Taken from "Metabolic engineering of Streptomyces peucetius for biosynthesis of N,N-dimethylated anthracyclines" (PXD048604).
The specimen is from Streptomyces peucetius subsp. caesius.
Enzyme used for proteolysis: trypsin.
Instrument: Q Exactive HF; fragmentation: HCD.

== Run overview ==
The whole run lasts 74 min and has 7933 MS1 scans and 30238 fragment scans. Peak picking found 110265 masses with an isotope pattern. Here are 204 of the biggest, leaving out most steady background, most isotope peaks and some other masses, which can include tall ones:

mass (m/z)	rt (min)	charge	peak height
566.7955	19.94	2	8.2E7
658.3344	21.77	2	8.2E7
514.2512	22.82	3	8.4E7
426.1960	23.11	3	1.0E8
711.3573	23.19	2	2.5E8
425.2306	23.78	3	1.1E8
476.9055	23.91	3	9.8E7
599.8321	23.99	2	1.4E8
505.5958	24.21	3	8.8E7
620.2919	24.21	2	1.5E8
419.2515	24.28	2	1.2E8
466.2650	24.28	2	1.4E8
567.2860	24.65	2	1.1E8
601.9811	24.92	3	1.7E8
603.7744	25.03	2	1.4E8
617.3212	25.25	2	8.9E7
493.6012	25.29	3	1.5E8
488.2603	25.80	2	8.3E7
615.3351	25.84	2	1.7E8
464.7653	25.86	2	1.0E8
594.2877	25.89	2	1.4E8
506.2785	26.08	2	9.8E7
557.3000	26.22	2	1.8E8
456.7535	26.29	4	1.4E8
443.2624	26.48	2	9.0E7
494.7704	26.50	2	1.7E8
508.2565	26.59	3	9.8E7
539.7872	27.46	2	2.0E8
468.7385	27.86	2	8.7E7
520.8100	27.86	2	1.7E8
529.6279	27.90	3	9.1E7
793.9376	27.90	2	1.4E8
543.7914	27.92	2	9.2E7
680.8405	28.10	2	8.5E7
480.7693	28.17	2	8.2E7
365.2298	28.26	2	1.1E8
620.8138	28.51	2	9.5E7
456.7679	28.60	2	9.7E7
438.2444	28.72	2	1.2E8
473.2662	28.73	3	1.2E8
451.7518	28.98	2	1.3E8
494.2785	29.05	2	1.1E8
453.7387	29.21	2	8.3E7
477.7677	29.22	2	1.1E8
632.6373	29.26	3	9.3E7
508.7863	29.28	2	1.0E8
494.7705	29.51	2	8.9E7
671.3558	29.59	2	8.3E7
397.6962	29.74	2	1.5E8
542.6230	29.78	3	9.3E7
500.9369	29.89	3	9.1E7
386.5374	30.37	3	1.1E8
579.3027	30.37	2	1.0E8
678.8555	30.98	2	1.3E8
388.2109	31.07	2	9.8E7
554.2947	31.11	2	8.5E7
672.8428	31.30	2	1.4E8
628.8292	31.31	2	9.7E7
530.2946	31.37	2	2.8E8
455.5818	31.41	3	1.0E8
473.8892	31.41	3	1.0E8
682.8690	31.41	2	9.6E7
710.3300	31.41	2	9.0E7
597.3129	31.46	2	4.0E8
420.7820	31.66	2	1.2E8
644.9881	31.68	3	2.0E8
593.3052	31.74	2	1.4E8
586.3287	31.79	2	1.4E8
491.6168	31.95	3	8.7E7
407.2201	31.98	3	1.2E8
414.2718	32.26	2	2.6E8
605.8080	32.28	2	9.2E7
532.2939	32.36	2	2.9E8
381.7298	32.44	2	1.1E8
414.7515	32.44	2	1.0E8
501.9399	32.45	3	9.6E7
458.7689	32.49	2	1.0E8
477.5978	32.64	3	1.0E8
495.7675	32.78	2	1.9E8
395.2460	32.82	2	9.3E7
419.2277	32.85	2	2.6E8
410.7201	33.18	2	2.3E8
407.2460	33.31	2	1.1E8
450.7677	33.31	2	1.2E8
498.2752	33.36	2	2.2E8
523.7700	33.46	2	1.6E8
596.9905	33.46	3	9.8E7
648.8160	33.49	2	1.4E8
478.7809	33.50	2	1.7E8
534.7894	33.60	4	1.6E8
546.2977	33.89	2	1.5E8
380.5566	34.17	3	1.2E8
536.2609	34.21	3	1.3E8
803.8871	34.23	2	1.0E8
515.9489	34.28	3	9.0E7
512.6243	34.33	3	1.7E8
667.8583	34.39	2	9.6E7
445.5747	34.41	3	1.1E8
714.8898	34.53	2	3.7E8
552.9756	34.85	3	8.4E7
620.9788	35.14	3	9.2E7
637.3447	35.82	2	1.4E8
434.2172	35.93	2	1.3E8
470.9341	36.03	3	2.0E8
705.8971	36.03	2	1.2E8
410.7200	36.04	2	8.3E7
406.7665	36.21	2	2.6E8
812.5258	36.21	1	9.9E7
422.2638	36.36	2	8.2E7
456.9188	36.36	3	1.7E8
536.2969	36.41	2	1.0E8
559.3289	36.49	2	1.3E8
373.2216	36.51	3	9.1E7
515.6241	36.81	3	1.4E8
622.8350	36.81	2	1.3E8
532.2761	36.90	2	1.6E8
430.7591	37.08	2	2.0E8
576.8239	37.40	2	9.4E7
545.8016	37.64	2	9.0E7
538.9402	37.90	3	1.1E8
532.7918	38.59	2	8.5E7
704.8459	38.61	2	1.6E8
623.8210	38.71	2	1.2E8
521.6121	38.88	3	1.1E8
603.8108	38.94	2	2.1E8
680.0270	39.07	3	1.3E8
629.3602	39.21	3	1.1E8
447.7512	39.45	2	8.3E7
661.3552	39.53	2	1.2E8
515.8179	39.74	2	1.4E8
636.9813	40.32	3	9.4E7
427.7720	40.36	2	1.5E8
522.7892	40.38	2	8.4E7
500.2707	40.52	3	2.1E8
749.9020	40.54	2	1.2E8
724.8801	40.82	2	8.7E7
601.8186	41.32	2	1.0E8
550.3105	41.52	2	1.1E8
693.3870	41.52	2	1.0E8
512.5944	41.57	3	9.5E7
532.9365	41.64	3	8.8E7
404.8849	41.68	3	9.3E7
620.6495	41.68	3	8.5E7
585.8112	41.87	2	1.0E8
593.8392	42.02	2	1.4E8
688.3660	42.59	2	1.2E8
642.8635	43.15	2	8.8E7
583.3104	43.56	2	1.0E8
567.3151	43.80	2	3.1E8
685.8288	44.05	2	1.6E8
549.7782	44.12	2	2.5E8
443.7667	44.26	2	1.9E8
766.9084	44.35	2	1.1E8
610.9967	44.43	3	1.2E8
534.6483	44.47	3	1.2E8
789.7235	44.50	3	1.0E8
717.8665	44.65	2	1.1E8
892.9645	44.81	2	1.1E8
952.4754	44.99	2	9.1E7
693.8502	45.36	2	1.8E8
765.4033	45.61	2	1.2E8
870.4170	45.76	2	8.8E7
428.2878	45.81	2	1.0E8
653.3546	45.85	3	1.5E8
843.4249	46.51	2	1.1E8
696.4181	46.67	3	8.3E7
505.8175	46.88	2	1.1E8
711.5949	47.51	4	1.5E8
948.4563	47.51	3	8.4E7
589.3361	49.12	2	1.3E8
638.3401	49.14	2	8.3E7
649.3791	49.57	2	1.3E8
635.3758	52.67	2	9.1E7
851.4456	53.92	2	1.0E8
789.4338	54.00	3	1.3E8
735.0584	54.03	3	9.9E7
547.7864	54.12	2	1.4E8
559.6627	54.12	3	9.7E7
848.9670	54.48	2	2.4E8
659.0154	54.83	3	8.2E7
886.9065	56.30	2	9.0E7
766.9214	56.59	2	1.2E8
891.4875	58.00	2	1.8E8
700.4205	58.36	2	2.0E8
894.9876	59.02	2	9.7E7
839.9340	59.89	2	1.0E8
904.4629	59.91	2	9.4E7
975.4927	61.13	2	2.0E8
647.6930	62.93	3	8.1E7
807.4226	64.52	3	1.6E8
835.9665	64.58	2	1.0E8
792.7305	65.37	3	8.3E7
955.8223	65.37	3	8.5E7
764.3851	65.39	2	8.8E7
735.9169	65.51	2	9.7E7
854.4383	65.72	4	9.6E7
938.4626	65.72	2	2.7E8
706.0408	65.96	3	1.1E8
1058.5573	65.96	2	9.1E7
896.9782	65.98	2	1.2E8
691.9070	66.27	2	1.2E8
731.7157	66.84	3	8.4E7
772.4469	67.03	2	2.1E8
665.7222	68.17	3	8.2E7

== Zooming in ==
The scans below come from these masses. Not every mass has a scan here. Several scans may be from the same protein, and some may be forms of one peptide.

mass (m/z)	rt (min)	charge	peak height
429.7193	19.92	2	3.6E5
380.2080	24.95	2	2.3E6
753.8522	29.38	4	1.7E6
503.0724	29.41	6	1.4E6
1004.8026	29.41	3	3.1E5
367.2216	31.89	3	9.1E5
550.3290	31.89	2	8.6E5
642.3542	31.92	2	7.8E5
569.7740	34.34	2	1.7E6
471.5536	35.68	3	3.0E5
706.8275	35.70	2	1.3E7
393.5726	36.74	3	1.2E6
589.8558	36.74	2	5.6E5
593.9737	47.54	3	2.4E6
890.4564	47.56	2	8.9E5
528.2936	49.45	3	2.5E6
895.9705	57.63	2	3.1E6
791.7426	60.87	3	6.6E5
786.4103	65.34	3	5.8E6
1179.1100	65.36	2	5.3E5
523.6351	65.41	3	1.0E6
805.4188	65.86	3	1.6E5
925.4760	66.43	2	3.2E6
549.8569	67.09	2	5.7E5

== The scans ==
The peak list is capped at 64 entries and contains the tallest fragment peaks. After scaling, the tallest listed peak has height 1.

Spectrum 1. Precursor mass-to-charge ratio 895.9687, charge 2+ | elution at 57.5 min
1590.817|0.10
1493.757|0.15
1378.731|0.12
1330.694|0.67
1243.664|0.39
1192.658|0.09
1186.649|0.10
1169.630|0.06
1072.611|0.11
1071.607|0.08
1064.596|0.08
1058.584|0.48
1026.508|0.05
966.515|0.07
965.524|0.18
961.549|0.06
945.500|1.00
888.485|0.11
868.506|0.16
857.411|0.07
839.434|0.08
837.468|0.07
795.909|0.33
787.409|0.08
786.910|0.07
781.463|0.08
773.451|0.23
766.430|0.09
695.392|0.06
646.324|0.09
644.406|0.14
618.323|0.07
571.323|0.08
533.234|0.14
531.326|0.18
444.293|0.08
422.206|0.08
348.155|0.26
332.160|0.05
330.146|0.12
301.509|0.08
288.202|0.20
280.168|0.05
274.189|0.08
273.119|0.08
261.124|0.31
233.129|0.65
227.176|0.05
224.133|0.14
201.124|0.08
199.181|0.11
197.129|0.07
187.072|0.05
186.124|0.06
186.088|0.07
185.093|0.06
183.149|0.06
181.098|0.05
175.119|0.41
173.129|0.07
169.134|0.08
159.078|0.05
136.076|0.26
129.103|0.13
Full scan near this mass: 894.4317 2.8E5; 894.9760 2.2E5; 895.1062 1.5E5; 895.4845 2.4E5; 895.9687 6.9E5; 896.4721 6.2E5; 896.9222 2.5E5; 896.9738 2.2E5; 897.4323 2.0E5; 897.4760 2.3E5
First choice: LSPYSGQLGDELSGLVR
Certainty: 0.99
Fragment assignments: Y immonium = 136.076 | a2 = 173.129 | y1 = 175.119 | int(SP) = 185.093 | int(GQ) = 186.088 | b2 = 201.124 | int(PY-CO) = 233.129 | int(PY) = 261.124 | int(SGQ) = 273.119 | y2 = 274.189 | b3-H2O = 280.168 | int(SPY-H2O) = 330.146 | int(SPY) = 348.155 | y4 = 444.293 | y5 = 531.326 | int(PYSGQ) = 533.234 | y6 = 644.406 | int(PYSGQL) = 646.324 | y7 = 773.451 | y15-H2O^2 = 786.910 | y15-H2O^2+i = 787.409 | y15^2 = 795.909 | y16^2 = 839.434 | y8 = 888.485 | y9 = 945.500 | y10 = 1058.584 | y11-NH3 = 1169.630 | y11 = 1186.649 | y12 = 1243.664 | y13 = 1330.694 | y14 = 1493.757 | y15 = 1590.817
Probable co-eluting peptide: LLGQGEQVQAAYMLIR/2 at m/z 895.49, with b2 = 227.176 | y2 = 288.202 | y5 = 695.392 | y6 = 766.430 | y7 = 837.468 | y8 = 965.524 | y9 = 1064.596 | y10 = 1192.658

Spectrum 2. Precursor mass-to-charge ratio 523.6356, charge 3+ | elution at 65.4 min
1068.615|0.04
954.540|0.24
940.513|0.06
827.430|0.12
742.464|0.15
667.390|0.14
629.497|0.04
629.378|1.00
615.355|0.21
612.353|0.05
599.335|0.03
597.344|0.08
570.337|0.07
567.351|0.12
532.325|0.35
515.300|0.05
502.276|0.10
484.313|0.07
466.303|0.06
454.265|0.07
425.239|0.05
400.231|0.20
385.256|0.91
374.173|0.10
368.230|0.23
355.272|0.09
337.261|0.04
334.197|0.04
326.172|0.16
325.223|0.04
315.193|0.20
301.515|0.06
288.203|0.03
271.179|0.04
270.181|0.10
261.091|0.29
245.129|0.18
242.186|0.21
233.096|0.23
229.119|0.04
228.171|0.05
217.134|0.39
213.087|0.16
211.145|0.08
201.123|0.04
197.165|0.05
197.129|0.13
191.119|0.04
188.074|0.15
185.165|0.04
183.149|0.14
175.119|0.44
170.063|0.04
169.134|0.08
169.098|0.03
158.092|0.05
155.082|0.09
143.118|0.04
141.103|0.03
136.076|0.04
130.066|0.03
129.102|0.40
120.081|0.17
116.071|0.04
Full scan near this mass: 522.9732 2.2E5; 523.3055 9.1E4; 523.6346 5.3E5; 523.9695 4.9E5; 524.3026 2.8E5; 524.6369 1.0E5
First choice: MELKLPDLPFPLR
Certainty: 0.99
Fragment assignments: F immonium = 120.081 | y1-NH3 = 158.092 | y1 = 175.119 | int(LP-CO) = 183.149 | int(DL-CO) = 201.123 | int(LP) = 211.145 | int(PD) = 213.087 | int(PF-CO) = 217.134 | int(DL) = 229.119 | a2 = 233.096 | int(LK) = 242.186 | int(PF) = 245.129 | b2 = 261.091 | y2-NH3 = 271.179 | y2 = 288.203 | y5^2 = 315.193 | int(LPD) = 326.172 | int(LKL) = 355.272 | y3-NH3 = 368.230 | b3 = 374.173 | y3 = 385.256 | int(KLPD) = 454.265 | int(ELKL) = 484.313 | b4 = 502.276 | y4-NH3 = 515.300 | y4 = 532.325 | b5-H2O = 597.344 | y5-NH3 = 612.353 | b5 = 615.355 | y5 = 629.378 | y6 = 742.464 | b7 = 827.430 | b8 = 940.513 | y8 = 954.540

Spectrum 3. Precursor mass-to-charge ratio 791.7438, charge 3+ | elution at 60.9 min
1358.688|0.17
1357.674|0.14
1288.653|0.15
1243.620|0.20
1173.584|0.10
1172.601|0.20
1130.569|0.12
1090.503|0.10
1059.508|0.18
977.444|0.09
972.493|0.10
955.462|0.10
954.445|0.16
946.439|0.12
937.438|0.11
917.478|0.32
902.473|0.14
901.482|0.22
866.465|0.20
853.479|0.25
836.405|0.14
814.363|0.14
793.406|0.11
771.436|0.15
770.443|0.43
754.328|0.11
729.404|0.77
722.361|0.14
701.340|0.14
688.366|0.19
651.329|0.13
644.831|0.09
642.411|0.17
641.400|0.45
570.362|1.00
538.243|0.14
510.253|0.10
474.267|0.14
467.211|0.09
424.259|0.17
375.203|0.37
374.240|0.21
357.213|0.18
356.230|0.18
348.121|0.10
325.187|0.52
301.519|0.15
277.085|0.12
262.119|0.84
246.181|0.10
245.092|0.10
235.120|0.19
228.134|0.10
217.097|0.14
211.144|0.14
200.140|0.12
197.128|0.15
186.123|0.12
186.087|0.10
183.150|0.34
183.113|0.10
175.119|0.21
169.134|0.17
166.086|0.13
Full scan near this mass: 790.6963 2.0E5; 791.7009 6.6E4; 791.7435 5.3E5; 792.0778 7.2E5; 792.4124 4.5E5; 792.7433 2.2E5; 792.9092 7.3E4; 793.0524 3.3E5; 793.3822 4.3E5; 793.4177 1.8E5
First choice: FNLFPHMTALANVM[Oxidation]EAPVQVK
Certainty: 0.99
Fragment assignments: b2-NH3 = 245.092 | y2 = 246.181 | b2 = 262.119 | int(PVQ) = 325.187 | int(M[Oxidation]EA) = 348.121 | y3-H2O = 356.230 | y3-NH3 = 357.213 | y3 = 374.240 | b3 = 375.203 | int(PVQV) = 424.259 | int(PHMT) = 467.211 | int(PHMTA) = 538.243 | y5 = 570.362 | y6 = 641.400 | int(PHMTAL) = 651.329 | y7 = 770.443 | y8-CH4SO = 853.479 | y8 = 917.478 | b9 = 1059.508 | b10 = 1172.601 | b11 = 1243.620 | b12 = 1357.674 | b12+i = 1358.688

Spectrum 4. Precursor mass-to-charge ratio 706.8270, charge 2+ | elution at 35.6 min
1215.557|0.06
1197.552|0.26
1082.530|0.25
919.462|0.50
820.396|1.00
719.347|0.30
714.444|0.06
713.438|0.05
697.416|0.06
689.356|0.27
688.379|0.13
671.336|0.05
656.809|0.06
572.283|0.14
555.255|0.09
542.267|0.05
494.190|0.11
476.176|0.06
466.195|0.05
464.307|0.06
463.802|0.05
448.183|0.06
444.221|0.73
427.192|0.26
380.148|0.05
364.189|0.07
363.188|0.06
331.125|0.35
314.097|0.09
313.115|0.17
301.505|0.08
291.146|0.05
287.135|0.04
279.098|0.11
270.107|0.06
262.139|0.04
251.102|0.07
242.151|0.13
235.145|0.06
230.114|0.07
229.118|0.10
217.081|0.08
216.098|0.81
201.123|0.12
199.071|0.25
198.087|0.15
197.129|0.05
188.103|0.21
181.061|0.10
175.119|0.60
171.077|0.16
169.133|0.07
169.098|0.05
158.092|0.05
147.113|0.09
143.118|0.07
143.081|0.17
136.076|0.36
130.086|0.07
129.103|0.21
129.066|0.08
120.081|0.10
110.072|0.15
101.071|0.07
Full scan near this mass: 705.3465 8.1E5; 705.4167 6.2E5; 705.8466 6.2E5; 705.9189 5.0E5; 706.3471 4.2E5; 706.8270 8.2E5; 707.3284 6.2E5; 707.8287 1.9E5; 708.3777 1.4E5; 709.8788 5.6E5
First choice: NTDYVTFQPGDR
Certainty: 0.99
Fragment assignments: Q immonium = 101.071 | F immonium = 120.081 | Y immonium = 136.076 | y1-NH3 = 158.092 | y1 = 175.119 | a2 = 188.103 | b2-H2O = 198.087 | b2-NH3 = 199.071 | int(VT) = 201.123 | b2 = 216.098 | int(TD) = 217.081 | int(DY-CO) = 251.102 | int(PGD) = 270.107 | int(DY) = 279.098 | b3-H2O = 313.115 | b3-NH3 = 314.097 | b3 = 331.125 | int(YVT) = 364.189 | int(TDY) = 380.148 | y4-NH3 = 427.192 | y4 = 444.221 | a4 = 466.195 | b4-H2O = 476.176 | b4 = 494.190 | y5-NH3 = 555.255 | y5 = 572.283 | y6 = 719.347 | y7 = 820.396 | y8 = 919.462 | y9 = 1082.530 | y10 = 1197.552

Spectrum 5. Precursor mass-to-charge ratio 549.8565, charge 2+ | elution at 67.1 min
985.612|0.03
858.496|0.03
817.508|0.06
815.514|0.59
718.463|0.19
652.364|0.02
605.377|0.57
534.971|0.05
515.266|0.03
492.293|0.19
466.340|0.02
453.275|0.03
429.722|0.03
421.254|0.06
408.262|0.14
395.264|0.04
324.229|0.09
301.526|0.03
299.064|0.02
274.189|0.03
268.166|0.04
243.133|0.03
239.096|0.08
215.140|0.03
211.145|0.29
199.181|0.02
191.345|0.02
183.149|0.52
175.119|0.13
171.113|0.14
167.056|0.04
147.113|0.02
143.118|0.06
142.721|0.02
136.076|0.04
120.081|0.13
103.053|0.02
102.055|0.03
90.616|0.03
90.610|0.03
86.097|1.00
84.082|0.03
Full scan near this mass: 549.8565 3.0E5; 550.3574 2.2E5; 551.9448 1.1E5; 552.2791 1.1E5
First choice: LGLPILAFVR
Certainty: 0.99
Fragment assignments: L/I immonium = 86.097 | F immonium = 120.081 | a2 = 143.118 | b2 = 171.113 | y1 = 175.119 | int(LP-CO) = 183.149 | int(LP) = 211.145 | int(GLP) = 268.166 | y2 = 274.189 | int(LPI) = 324.229 | int(PILA) = 395.264 | y7^2 = 408.262 | y3 = 421.254 | y4 = 492.293 | y5 = 605.377 | y6 = 718.463 | y7 = 815.514 | y9 = 985.612

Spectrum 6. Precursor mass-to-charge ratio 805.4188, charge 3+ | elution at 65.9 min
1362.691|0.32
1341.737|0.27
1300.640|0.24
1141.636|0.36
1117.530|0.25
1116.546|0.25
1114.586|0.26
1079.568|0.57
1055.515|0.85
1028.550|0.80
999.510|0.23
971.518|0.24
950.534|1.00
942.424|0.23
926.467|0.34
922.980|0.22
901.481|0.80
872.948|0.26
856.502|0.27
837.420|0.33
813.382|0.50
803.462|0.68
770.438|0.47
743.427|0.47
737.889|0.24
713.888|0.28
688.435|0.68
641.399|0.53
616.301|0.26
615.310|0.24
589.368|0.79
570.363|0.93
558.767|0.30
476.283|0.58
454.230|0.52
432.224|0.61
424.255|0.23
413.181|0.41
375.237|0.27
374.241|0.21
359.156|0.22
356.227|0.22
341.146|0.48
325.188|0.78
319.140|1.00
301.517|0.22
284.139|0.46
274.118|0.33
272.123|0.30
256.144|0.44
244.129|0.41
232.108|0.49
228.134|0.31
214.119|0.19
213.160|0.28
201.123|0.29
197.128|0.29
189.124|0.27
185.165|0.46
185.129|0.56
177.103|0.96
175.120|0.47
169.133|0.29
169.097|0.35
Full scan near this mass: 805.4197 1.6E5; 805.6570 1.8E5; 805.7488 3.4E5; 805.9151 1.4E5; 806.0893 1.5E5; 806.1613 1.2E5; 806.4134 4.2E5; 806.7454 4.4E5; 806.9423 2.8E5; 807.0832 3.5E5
Relative to scan 3, the neutral mass is about 41.03 Da heavier. The peaks in common include scan 3's y3, y5, y6 and y7.
First choice: [Carbamidomethyl]-FNLFPHMTALANVMEAPVQVK
Certainty: 0.70
Fragment assignments: a1 = 177.103 | b2 = 319.140 | int(PVQ) = 325.188 | y3-H2O = 356.227 | y3 = 374.241 | int(PVQV) = 424.255 | b3 = 432.224 | b9^2 = 558.767 | y5 = 570.363 | b10^2 = 615.310 | y6 = 641.399 | y7 = 770.438 | y8 = 901.481 | y10 = 1114.586 | b9 = 1116.546 | b11 = 1300.640

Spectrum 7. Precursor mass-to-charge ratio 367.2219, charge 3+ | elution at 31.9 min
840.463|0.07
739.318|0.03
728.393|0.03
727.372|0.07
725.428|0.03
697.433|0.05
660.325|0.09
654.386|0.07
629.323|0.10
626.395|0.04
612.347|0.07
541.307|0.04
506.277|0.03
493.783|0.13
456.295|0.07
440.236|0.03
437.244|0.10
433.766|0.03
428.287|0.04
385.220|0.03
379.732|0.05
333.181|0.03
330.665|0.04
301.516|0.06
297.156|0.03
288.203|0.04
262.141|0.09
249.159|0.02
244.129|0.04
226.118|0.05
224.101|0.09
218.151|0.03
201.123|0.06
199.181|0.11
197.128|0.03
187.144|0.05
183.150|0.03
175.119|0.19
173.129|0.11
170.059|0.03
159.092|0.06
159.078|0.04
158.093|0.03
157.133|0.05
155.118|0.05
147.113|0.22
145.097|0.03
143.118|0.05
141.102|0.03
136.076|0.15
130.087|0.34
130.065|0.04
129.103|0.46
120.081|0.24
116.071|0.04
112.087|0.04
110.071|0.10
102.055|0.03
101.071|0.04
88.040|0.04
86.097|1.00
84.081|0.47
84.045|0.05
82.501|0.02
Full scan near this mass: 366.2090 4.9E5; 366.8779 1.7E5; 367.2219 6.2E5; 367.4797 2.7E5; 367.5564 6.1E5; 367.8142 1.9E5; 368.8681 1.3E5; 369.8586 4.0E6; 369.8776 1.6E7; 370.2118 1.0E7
First choice: LLDRVGLADK
Certainty: 0.98
Fragment assignments: K-NH3 immonium = 84.081 | L/I immonium = 86.097 | D immonium = 88.040 | R-NH3 immonium = 112.087 | y1-H2O = 129.103 | y1-NH3 = 130.087 | y1 = 147.113 | a2 = 199.181 | y2-H2O = 244.129 | y2 = 262.141 | y3 = 333.181 | y7^2 = 379.732 | int(LDR) = 385.220 | y8^2 = 437.244 | y9^2 = 493.783 | b6 = 654.386

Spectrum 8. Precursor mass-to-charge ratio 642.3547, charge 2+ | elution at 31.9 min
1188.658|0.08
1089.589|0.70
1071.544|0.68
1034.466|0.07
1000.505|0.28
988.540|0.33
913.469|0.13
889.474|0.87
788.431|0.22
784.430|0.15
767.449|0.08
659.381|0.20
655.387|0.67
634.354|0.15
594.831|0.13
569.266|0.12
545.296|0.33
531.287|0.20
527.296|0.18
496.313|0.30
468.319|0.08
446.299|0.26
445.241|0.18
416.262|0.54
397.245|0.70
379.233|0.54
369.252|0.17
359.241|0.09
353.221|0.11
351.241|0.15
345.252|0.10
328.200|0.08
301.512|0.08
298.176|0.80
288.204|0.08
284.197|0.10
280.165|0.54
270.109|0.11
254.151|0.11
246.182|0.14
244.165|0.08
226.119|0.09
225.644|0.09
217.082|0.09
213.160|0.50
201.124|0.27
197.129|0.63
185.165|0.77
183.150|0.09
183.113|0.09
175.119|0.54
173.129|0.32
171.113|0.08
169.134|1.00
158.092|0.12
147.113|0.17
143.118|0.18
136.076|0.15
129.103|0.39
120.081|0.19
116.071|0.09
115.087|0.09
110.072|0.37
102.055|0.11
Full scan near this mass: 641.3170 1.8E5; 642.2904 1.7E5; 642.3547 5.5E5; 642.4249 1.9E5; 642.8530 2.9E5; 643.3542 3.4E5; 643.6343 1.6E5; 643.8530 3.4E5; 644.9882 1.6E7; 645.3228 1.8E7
First choice: LVASEEPQAALR
Certainty: 0.99
Fragment assignments: E immonium = 102.055 | y1-NH3 = 158.092 | y1 = 175.119 | a2 = 185.165 | b2 = 213.160 | b3 = 284.197 | y2 = 288.204 | y6^2 = 328.200 | b4-H2O = 353.221 | y3 = 359.241 | y6 = 655.387 | y7 = 784.430 | y8 = 913.469 | y9 = 1000.505 | y10 = 1071.544

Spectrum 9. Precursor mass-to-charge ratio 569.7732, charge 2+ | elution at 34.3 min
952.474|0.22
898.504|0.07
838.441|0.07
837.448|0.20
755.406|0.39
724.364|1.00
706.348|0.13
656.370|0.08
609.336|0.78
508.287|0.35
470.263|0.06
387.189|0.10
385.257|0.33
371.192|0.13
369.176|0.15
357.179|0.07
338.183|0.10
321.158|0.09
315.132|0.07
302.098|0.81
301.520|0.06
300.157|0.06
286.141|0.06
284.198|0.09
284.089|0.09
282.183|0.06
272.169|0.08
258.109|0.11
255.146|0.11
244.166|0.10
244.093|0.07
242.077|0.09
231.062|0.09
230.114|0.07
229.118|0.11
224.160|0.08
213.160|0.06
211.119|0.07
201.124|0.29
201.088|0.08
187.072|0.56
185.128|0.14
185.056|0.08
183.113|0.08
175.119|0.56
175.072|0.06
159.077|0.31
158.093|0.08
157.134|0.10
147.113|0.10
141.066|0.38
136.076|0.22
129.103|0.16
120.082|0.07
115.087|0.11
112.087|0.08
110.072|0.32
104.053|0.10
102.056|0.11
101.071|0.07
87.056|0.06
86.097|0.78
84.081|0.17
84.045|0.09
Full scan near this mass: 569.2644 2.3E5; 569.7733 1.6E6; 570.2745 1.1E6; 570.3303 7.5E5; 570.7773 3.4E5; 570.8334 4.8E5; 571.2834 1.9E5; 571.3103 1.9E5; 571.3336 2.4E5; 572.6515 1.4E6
First choice: ADDLDTGLYR
Certainty: 0.99
Fragment assignments: L/I immonium = 86.097 | R-NH3 immonium = 112.087 | Y immonium = 136.076 | y1-NH3 = 158.093 | a2 = 159.077 | y1 = 175.119 | b2 = 187.072 | int(DL-CO) = 201.124 | int(DL) = 229.118 | int(DD) = 231.062 | b3-H2O = 284.089 | b3 = 302.098 | y2-NH3 = 321.158 | y2 = 338.183 | int(LDTG) = 387.189 | y4 = 508.287 | y5 = 609.336 | y6-H2O = 706.348 | y6 = 724.364 | y7 = 837.448 | y8 = 952.474

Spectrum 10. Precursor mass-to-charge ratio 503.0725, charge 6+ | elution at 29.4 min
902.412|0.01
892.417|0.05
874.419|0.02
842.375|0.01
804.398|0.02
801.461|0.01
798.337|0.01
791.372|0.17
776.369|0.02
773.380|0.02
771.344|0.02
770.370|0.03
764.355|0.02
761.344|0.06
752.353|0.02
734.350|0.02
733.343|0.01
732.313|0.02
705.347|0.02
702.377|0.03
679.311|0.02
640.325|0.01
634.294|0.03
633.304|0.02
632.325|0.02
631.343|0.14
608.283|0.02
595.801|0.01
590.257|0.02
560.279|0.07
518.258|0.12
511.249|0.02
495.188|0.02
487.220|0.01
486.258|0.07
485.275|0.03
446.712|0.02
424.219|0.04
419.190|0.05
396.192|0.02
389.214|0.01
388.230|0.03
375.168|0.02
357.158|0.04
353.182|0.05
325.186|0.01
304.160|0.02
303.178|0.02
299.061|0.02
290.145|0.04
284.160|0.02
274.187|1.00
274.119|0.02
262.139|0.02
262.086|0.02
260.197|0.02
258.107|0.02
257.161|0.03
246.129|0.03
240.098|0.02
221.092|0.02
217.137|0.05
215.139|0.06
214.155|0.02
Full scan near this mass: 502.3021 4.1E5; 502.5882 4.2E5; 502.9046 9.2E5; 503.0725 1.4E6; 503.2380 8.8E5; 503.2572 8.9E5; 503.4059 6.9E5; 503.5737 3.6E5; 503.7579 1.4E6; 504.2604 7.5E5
First choice: GYYGGDHQIAKPTTEEYKEITSGHGHH isolated at M+1
Certainty: 0.40
Fragment assignments: b2 = 221.092 | y4 = 487.220 | y16^3 = 608.283 | y11^2 = 633.304 | y7 = 732.313

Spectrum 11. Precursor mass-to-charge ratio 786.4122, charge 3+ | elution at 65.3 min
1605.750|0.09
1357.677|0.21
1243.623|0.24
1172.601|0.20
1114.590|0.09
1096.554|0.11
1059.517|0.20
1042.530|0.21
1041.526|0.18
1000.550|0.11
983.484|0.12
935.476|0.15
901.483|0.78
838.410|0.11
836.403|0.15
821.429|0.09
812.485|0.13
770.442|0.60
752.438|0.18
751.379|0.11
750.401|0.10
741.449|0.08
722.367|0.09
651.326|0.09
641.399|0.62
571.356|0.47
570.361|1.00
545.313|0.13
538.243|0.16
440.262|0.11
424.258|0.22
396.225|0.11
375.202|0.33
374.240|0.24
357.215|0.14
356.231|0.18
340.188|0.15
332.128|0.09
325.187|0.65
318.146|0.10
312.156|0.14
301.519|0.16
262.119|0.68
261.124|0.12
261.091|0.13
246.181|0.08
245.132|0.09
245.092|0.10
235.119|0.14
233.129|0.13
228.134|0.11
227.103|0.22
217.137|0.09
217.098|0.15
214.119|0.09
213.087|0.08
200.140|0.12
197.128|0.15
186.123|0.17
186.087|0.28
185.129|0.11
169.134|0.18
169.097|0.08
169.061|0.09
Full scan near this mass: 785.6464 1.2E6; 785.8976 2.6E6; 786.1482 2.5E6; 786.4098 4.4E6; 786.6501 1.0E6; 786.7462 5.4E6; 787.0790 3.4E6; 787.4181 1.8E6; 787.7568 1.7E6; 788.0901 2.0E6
Relative to scan 3, this peptide measures about 15.99 Da lighter. Shared peaks include scan 3's b10, b11, b12, y2, y3, y5, y6 and y7. Shifted by that mass: that scan's y8 to 901.483.
First choice: FNLFPHMTALANVMEAPVQVK
Certainty: 0.99
Fragment assignments: int(AP) = 169.097 | int(PV-CO) = 169.134 | int(AL) = 185.129 | int(AN) = 186.087 | int(NV-CO) = 186.123 | int(PV) = 197.128 | int(NL-CO) = 200.140 | int(NV) = 214.119 | int(NL) = 228.134 | int(PH) = 235.119 | b2-NH3 = 245.092 | y2 = 246.181 | int(ME) = 261.091 | b2 = 262.119 | int(PVQ) = 325.187 | int(MEA) = 332.128 | y3-H2O = 356.231 | y3-NH3 = 357.215 | y3 = 374.240 | b3 = 375.202 | int(APVQ) = 396.225 | int(PVQV) = 424.258 | int(PHMTA) = 538.243 | y5 = 570.361 | y6 = 641.399 | int(PHMTAL) = 651.326 | y7-H2O = 752.438 | y7 = 770.442 | y8 = 901.483 | b18-H2O^2 = 983.484 | y9 = 1000.550 | b9 = 1059.517 | y10 = 1114.590 | b10 = 1172.601 | b11 = 1243.623 | b12 = 1357.677

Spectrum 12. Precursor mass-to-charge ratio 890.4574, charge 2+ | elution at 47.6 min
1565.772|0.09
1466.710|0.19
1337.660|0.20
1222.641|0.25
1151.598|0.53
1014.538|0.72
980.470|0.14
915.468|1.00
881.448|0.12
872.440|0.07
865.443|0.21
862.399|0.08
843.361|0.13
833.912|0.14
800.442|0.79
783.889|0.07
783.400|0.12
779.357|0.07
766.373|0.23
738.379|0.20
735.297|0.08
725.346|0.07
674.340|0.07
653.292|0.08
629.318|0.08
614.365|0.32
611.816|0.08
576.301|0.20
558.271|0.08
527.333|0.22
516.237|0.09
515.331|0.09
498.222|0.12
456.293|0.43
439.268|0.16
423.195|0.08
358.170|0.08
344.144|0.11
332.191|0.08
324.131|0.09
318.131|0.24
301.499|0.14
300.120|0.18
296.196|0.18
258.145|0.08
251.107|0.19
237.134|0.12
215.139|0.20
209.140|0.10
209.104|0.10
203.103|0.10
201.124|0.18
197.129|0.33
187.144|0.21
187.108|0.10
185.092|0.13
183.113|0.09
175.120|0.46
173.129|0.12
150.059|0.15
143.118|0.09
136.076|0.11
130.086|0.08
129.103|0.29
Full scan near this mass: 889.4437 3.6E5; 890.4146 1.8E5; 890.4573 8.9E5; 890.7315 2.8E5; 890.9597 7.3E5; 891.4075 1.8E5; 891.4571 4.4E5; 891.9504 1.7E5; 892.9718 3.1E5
First choice: ITVEDAHVDWSAPALR
Certainty: 0.99
Fragment assignments: int(TV-CO) = 173.129 | y1 = 175.120 | int(TV-H2O) = 183.113 | a2 = 187.144 | b2-H2O = 197.129 | int(TV) = 201.124 | int(AH) = 209.104 | int(HV-CO) = 209.140 | b2 = 215.139 | int(HV) = 237.134 | b3-H2O = 296.196 | int(DAH) = 324.131 | int(VED) = 344.144 | y4-NH3 = 439.268 | y4 = 456.293 | y5 = 527.333 | b5 = 558.271 | y10^2 = 576.301 | y11^2 = 611.816 | y6 = 614.365 | b6 = 629.318 | y13-NH3^2 = 725.346 | a7 = 738.379 | b7 = 766.373 | y7 = 800.442 | y15^2 = 833.912 | b8 = 865.443 | precursor-H2O^2 = 881.448 | y8 = 915.468 | b9 = 980.470 | y9 = 1014.538 | y10 = 1151.598 | y11 = 1222.641 | y12 = 1337.660 | y13 = 1466.710 | y14 = 1565.772

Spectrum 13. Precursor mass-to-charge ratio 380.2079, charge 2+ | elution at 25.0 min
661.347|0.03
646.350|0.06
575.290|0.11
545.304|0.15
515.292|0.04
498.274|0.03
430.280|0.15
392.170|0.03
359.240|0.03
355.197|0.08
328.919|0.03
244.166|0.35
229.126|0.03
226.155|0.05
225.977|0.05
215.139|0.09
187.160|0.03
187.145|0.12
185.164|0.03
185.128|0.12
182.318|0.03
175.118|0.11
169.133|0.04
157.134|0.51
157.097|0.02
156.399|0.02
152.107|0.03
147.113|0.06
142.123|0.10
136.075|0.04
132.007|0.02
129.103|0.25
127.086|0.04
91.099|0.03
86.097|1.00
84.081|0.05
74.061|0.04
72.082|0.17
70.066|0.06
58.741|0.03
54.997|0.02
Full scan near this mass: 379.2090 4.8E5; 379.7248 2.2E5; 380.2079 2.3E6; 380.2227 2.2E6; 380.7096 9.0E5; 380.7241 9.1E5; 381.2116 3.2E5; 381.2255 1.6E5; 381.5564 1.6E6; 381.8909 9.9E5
First choice: no peptide assigned

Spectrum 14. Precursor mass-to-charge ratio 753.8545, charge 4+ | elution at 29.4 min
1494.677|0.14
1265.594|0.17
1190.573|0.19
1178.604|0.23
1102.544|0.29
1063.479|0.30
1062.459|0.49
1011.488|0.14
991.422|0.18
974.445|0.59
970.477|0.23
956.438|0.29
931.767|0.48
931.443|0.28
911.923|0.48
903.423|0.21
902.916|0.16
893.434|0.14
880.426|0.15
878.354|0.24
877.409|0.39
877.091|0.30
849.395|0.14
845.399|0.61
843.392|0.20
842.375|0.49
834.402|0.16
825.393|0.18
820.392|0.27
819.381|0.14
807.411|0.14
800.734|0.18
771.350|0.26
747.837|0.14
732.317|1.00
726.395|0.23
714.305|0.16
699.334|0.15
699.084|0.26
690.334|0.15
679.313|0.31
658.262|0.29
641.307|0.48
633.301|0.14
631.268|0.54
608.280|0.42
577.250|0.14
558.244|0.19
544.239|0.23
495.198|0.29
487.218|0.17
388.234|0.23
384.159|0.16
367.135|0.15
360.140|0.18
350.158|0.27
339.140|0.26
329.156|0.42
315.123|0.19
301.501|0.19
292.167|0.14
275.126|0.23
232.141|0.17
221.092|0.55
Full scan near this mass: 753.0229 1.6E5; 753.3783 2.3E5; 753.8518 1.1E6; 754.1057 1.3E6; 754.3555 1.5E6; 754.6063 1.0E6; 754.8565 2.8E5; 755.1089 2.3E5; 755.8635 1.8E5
First choice: GYYGGDHQIAKPTTEEYKEITSGHGHH
Certainty: 0.99
Fragment assignments: b2 = 221.092 | y2-H2O = 275.126 | int(YK) = 292.167 | int(SGHG) = 339.140 | y3 = 350.158 | int(TEE) = 360.140 | int(GGDH) = 367.135 | b3 = 384.159 | y4 = 487.218 | y5 = 544.239 | int(PTTEE) = 558.244 | y16^3 = 608.280 | y6 = 631.268 | y11^2 = 633.301 | y7-H2O = 714.305 | y7 = 732.317 | y21^3 = 800.734 | y8 = 845.399 | y24^3 = 877.091 | b8 = 878.354 | y16-H2O^2 = 902.916 | y16-NH3^2 = 903.423 | y16^2 = 911.923 | y25^3 = 931.443 | y9-H2O = 956.438 | y9 = 974.445 | b9 = 991.422 | y18^2 = 1011.488 | b10 = 1062.459 | y10 = 1102.544 | b11 = 1190.573 | y11 = 1265.594

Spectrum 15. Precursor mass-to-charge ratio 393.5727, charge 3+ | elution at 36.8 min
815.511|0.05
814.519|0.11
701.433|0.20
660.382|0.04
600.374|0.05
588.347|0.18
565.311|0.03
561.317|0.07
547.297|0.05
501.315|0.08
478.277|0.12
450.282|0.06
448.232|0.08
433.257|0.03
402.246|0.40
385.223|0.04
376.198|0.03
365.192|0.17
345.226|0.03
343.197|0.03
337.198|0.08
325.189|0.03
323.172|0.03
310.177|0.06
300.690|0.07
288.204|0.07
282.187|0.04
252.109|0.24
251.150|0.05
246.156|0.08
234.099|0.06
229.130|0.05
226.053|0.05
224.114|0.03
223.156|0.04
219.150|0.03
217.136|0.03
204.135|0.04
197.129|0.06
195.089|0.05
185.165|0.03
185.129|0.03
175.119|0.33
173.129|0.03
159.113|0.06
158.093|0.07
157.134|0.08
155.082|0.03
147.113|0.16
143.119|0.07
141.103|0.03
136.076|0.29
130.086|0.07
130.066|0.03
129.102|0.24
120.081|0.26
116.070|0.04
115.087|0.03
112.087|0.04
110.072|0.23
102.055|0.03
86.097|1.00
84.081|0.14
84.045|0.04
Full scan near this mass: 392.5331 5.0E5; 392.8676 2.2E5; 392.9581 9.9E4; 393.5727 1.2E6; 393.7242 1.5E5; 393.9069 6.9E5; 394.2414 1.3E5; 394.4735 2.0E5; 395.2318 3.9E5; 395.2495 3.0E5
First choice: IGGHLLSVGVAR
Certainty: 0.99
Fragment assignments: L/I immonium = 86.097 | H immonium = 110.072 | R-NH3 immonium = 112.087 | a2 = 143.119 | y1-NH3 = 158.093 | y1 = 175.119 | int(GH) = 195.089 | int(HL-CO) = 223.156 | y2-NH3 = 229.130 | y2 = 246.156 | int(HL) = 251.150 | int(GGH) = 252.109 | a4 = 337.198 | int(SVGV) = 343.197 | y3 = 345.226 | b4 = 365.192 | y4-NH3 = 385.223 | y4 = 402.246 | a5 = 450.282 | b5 = 478.277 | y5 = 501.315 | y6 = 588.347 | b7-H2O = 660.382 | y7 = 701.433 | y8 = 814.519

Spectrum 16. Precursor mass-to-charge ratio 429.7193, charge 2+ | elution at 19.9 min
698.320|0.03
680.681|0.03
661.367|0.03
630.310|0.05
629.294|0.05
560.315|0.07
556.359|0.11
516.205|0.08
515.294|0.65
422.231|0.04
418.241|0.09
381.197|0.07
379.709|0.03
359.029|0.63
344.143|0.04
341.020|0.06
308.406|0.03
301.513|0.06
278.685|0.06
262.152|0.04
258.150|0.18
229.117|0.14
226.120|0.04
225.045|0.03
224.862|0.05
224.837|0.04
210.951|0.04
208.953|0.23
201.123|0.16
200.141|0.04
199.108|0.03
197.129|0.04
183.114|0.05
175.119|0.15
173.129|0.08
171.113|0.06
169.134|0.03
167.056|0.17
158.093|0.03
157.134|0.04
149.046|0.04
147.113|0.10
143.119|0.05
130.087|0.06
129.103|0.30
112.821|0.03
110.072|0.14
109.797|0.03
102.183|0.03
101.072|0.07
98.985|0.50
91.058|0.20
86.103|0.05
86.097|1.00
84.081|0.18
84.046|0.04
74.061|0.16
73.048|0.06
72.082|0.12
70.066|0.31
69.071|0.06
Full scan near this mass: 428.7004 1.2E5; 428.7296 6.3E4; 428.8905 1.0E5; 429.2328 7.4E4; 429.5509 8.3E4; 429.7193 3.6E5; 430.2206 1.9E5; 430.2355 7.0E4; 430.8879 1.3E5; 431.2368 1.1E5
First choice: IDDPGVSR
Certainty: 0.99
Fragment assignments: P immonium = 70.066 | V immonium = 72.082 | L/I immonium = 86.097 | y1-NH3 = 158.093 | y1 = 175.119 | a2 = 201.123 | b2 = 229.117 | y5^2 = 258.150 | y2 = 262.152 | b3 = 344.143 | y4 = 418.241 | y5 = 515.294 | y6 = 630.310

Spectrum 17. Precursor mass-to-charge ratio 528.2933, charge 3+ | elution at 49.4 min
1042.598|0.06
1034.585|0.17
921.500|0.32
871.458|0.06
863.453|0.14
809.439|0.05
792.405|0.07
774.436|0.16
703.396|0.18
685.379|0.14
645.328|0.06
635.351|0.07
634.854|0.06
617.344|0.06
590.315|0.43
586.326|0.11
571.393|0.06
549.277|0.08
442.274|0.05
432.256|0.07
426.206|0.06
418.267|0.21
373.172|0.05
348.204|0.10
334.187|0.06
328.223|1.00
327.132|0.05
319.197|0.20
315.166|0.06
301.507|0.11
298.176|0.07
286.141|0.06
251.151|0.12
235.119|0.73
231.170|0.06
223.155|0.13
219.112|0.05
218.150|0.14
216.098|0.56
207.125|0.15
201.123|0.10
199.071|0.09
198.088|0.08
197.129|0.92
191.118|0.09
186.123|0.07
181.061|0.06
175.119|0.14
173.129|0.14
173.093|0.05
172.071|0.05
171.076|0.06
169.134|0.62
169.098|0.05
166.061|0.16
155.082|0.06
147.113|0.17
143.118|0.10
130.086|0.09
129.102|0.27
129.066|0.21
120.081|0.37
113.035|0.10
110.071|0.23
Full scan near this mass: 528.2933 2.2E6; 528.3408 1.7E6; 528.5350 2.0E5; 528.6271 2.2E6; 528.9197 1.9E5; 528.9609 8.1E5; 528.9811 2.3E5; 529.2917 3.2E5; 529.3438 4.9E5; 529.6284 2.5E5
First choice: TNVPHIFAIGDVTAK
Certainty: 0.99
Fragment assignments: H immonium = 110.071 | F immonium = 120.081 | y1-H2O = 129.102 | y1-NH3 = 130.086 | y1 = 147.113 | int(TA-H2O) = 155.082 | int(VP-CO) = 169.134 | int(TA) = 173.093 | int(FA-CO) = 191.118 | int(VP) = 197.129 | b2-H2O = 198.088 | b2-NH3 = 199.071 | y2-NH3 = 201.123 | int(PH-CO) = 207.125 | b2 = 216.098 | y2 = 218.150 | int(FA) = 219.112 | int(HI-CO) = 223.155 | int(PH) = 235.119 | int(HI) = 251.151 | int(IGD) = 286.141 | b3 = 315.166 | y3 = 319.197 | int(VPH) = 334.187 | int(PHI) = 348.204 | int(GDVT) = 373.172 | y4 = 418.267 | b5 = 549.277 | y11^2 = 586.326 | y6 = 590.315 | y12^2 = 634.854 | y12^2+i = 635.351 | b6-NH3 = 645.328 | y7-H2O = 685.379 | y7 = 703.396 | y8 = 774.436 | b7-NH3 = 792.405 | b7 = 809.439 | y9 = 921.500 | y10 = 1034.585

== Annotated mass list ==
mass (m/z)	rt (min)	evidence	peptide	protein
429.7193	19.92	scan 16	IDDPGVSR	DUF3662 and FHA domain-containing protein (A0ABY6I8J5)
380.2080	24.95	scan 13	unknown	-
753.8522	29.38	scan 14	GYYGGDHQIAKPTTEEYKEITSGHGHH	-
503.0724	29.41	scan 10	GYYGGDHQIAKPTTEEYKEITSGHGHH isolated at M+1 (only a guess)	-
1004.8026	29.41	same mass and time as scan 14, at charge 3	GYYGGDHQIAKPTTEEYKEITSGHGHH	-
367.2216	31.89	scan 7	LLDRVGLADK	Amino acid ABC transporter ATP-binding protein (A0ABY6IIU6)
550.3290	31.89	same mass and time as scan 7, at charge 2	LLDRVGLADK	Amino acid ABC transporter ATP-binding protein (A0ABY6IIU6)
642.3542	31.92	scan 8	LVASEEPQAALR	-
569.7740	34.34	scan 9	ADDLDTGLYR	DUF3662 and FHA domain-containing protein (A0ABY6I8J5)
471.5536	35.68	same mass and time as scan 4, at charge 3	NTDYVTFQPGDR	-
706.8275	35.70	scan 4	NTDYVTFQPGDR	-
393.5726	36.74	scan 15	IGGHLLSVGVAR	-
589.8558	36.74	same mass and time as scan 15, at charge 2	IGGHLLSVGVAR	-
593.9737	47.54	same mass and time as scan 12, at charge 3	ITVEDAHVDWSAPALR	-
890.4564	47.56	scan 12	ITVEDAHVDWSAPALR	-
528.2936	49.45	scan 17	TNVPHIFAIGDVTAK	-
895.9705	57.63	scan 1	LSPYSGQLGDELSGLVR	DUF3662 and FHA domain-containing protein (A0ABY6I8J5)
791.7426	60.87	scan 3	FNLFPHMTALANVM[Oxidation]EAPVQVK	Amino acid ABC transporter ATP-binding protein (A0ABY6IIU6)
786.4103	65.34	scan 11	FNLFPHMTALANVMEAPVQVK	Amino acid ABC transporter ATP-binding protein (A0ABY6IIU6)
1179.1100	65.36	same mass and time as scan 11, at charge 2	FNLFPHMTALANVMEAPVQVK	Amino acid ABC transporter ATP-binding protein (A0ABY6IIU6)
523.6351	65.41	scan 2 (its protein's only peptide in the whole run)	MELKLPDLPFPLR	DUF1349 domain-containing protein (A0ABY6I3A3) (rests on one peptide)
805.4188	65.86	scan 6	[Carbamidomethyl]-FNLFPHMTALANVMEAPVQVK (uncertain)	Amino acid ABC transporter ATP-binding protein (A0ABY6IIU6), if the peptide is right
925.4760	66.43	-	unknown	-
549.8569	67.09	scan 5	LGLPILAFVR	-

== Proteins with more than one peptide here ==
- Scans 1, 9 and 16: 3 peptides of DUF3662 and FHA domain-containing protein (OGH68_18790, A0ABY6I8J5). These scans cover residues 70-86, 107-116 and 228-235 of its 289 residues.
- Scans 3, 7 and 11: 2 peptides of Amino acid ABC transporter ATP-binding protein (OGH68_24610, A0ABY6IIU6). These scans cover residues 96-116 and 130-139 of its 250 residues. Scan 6 may belong here too.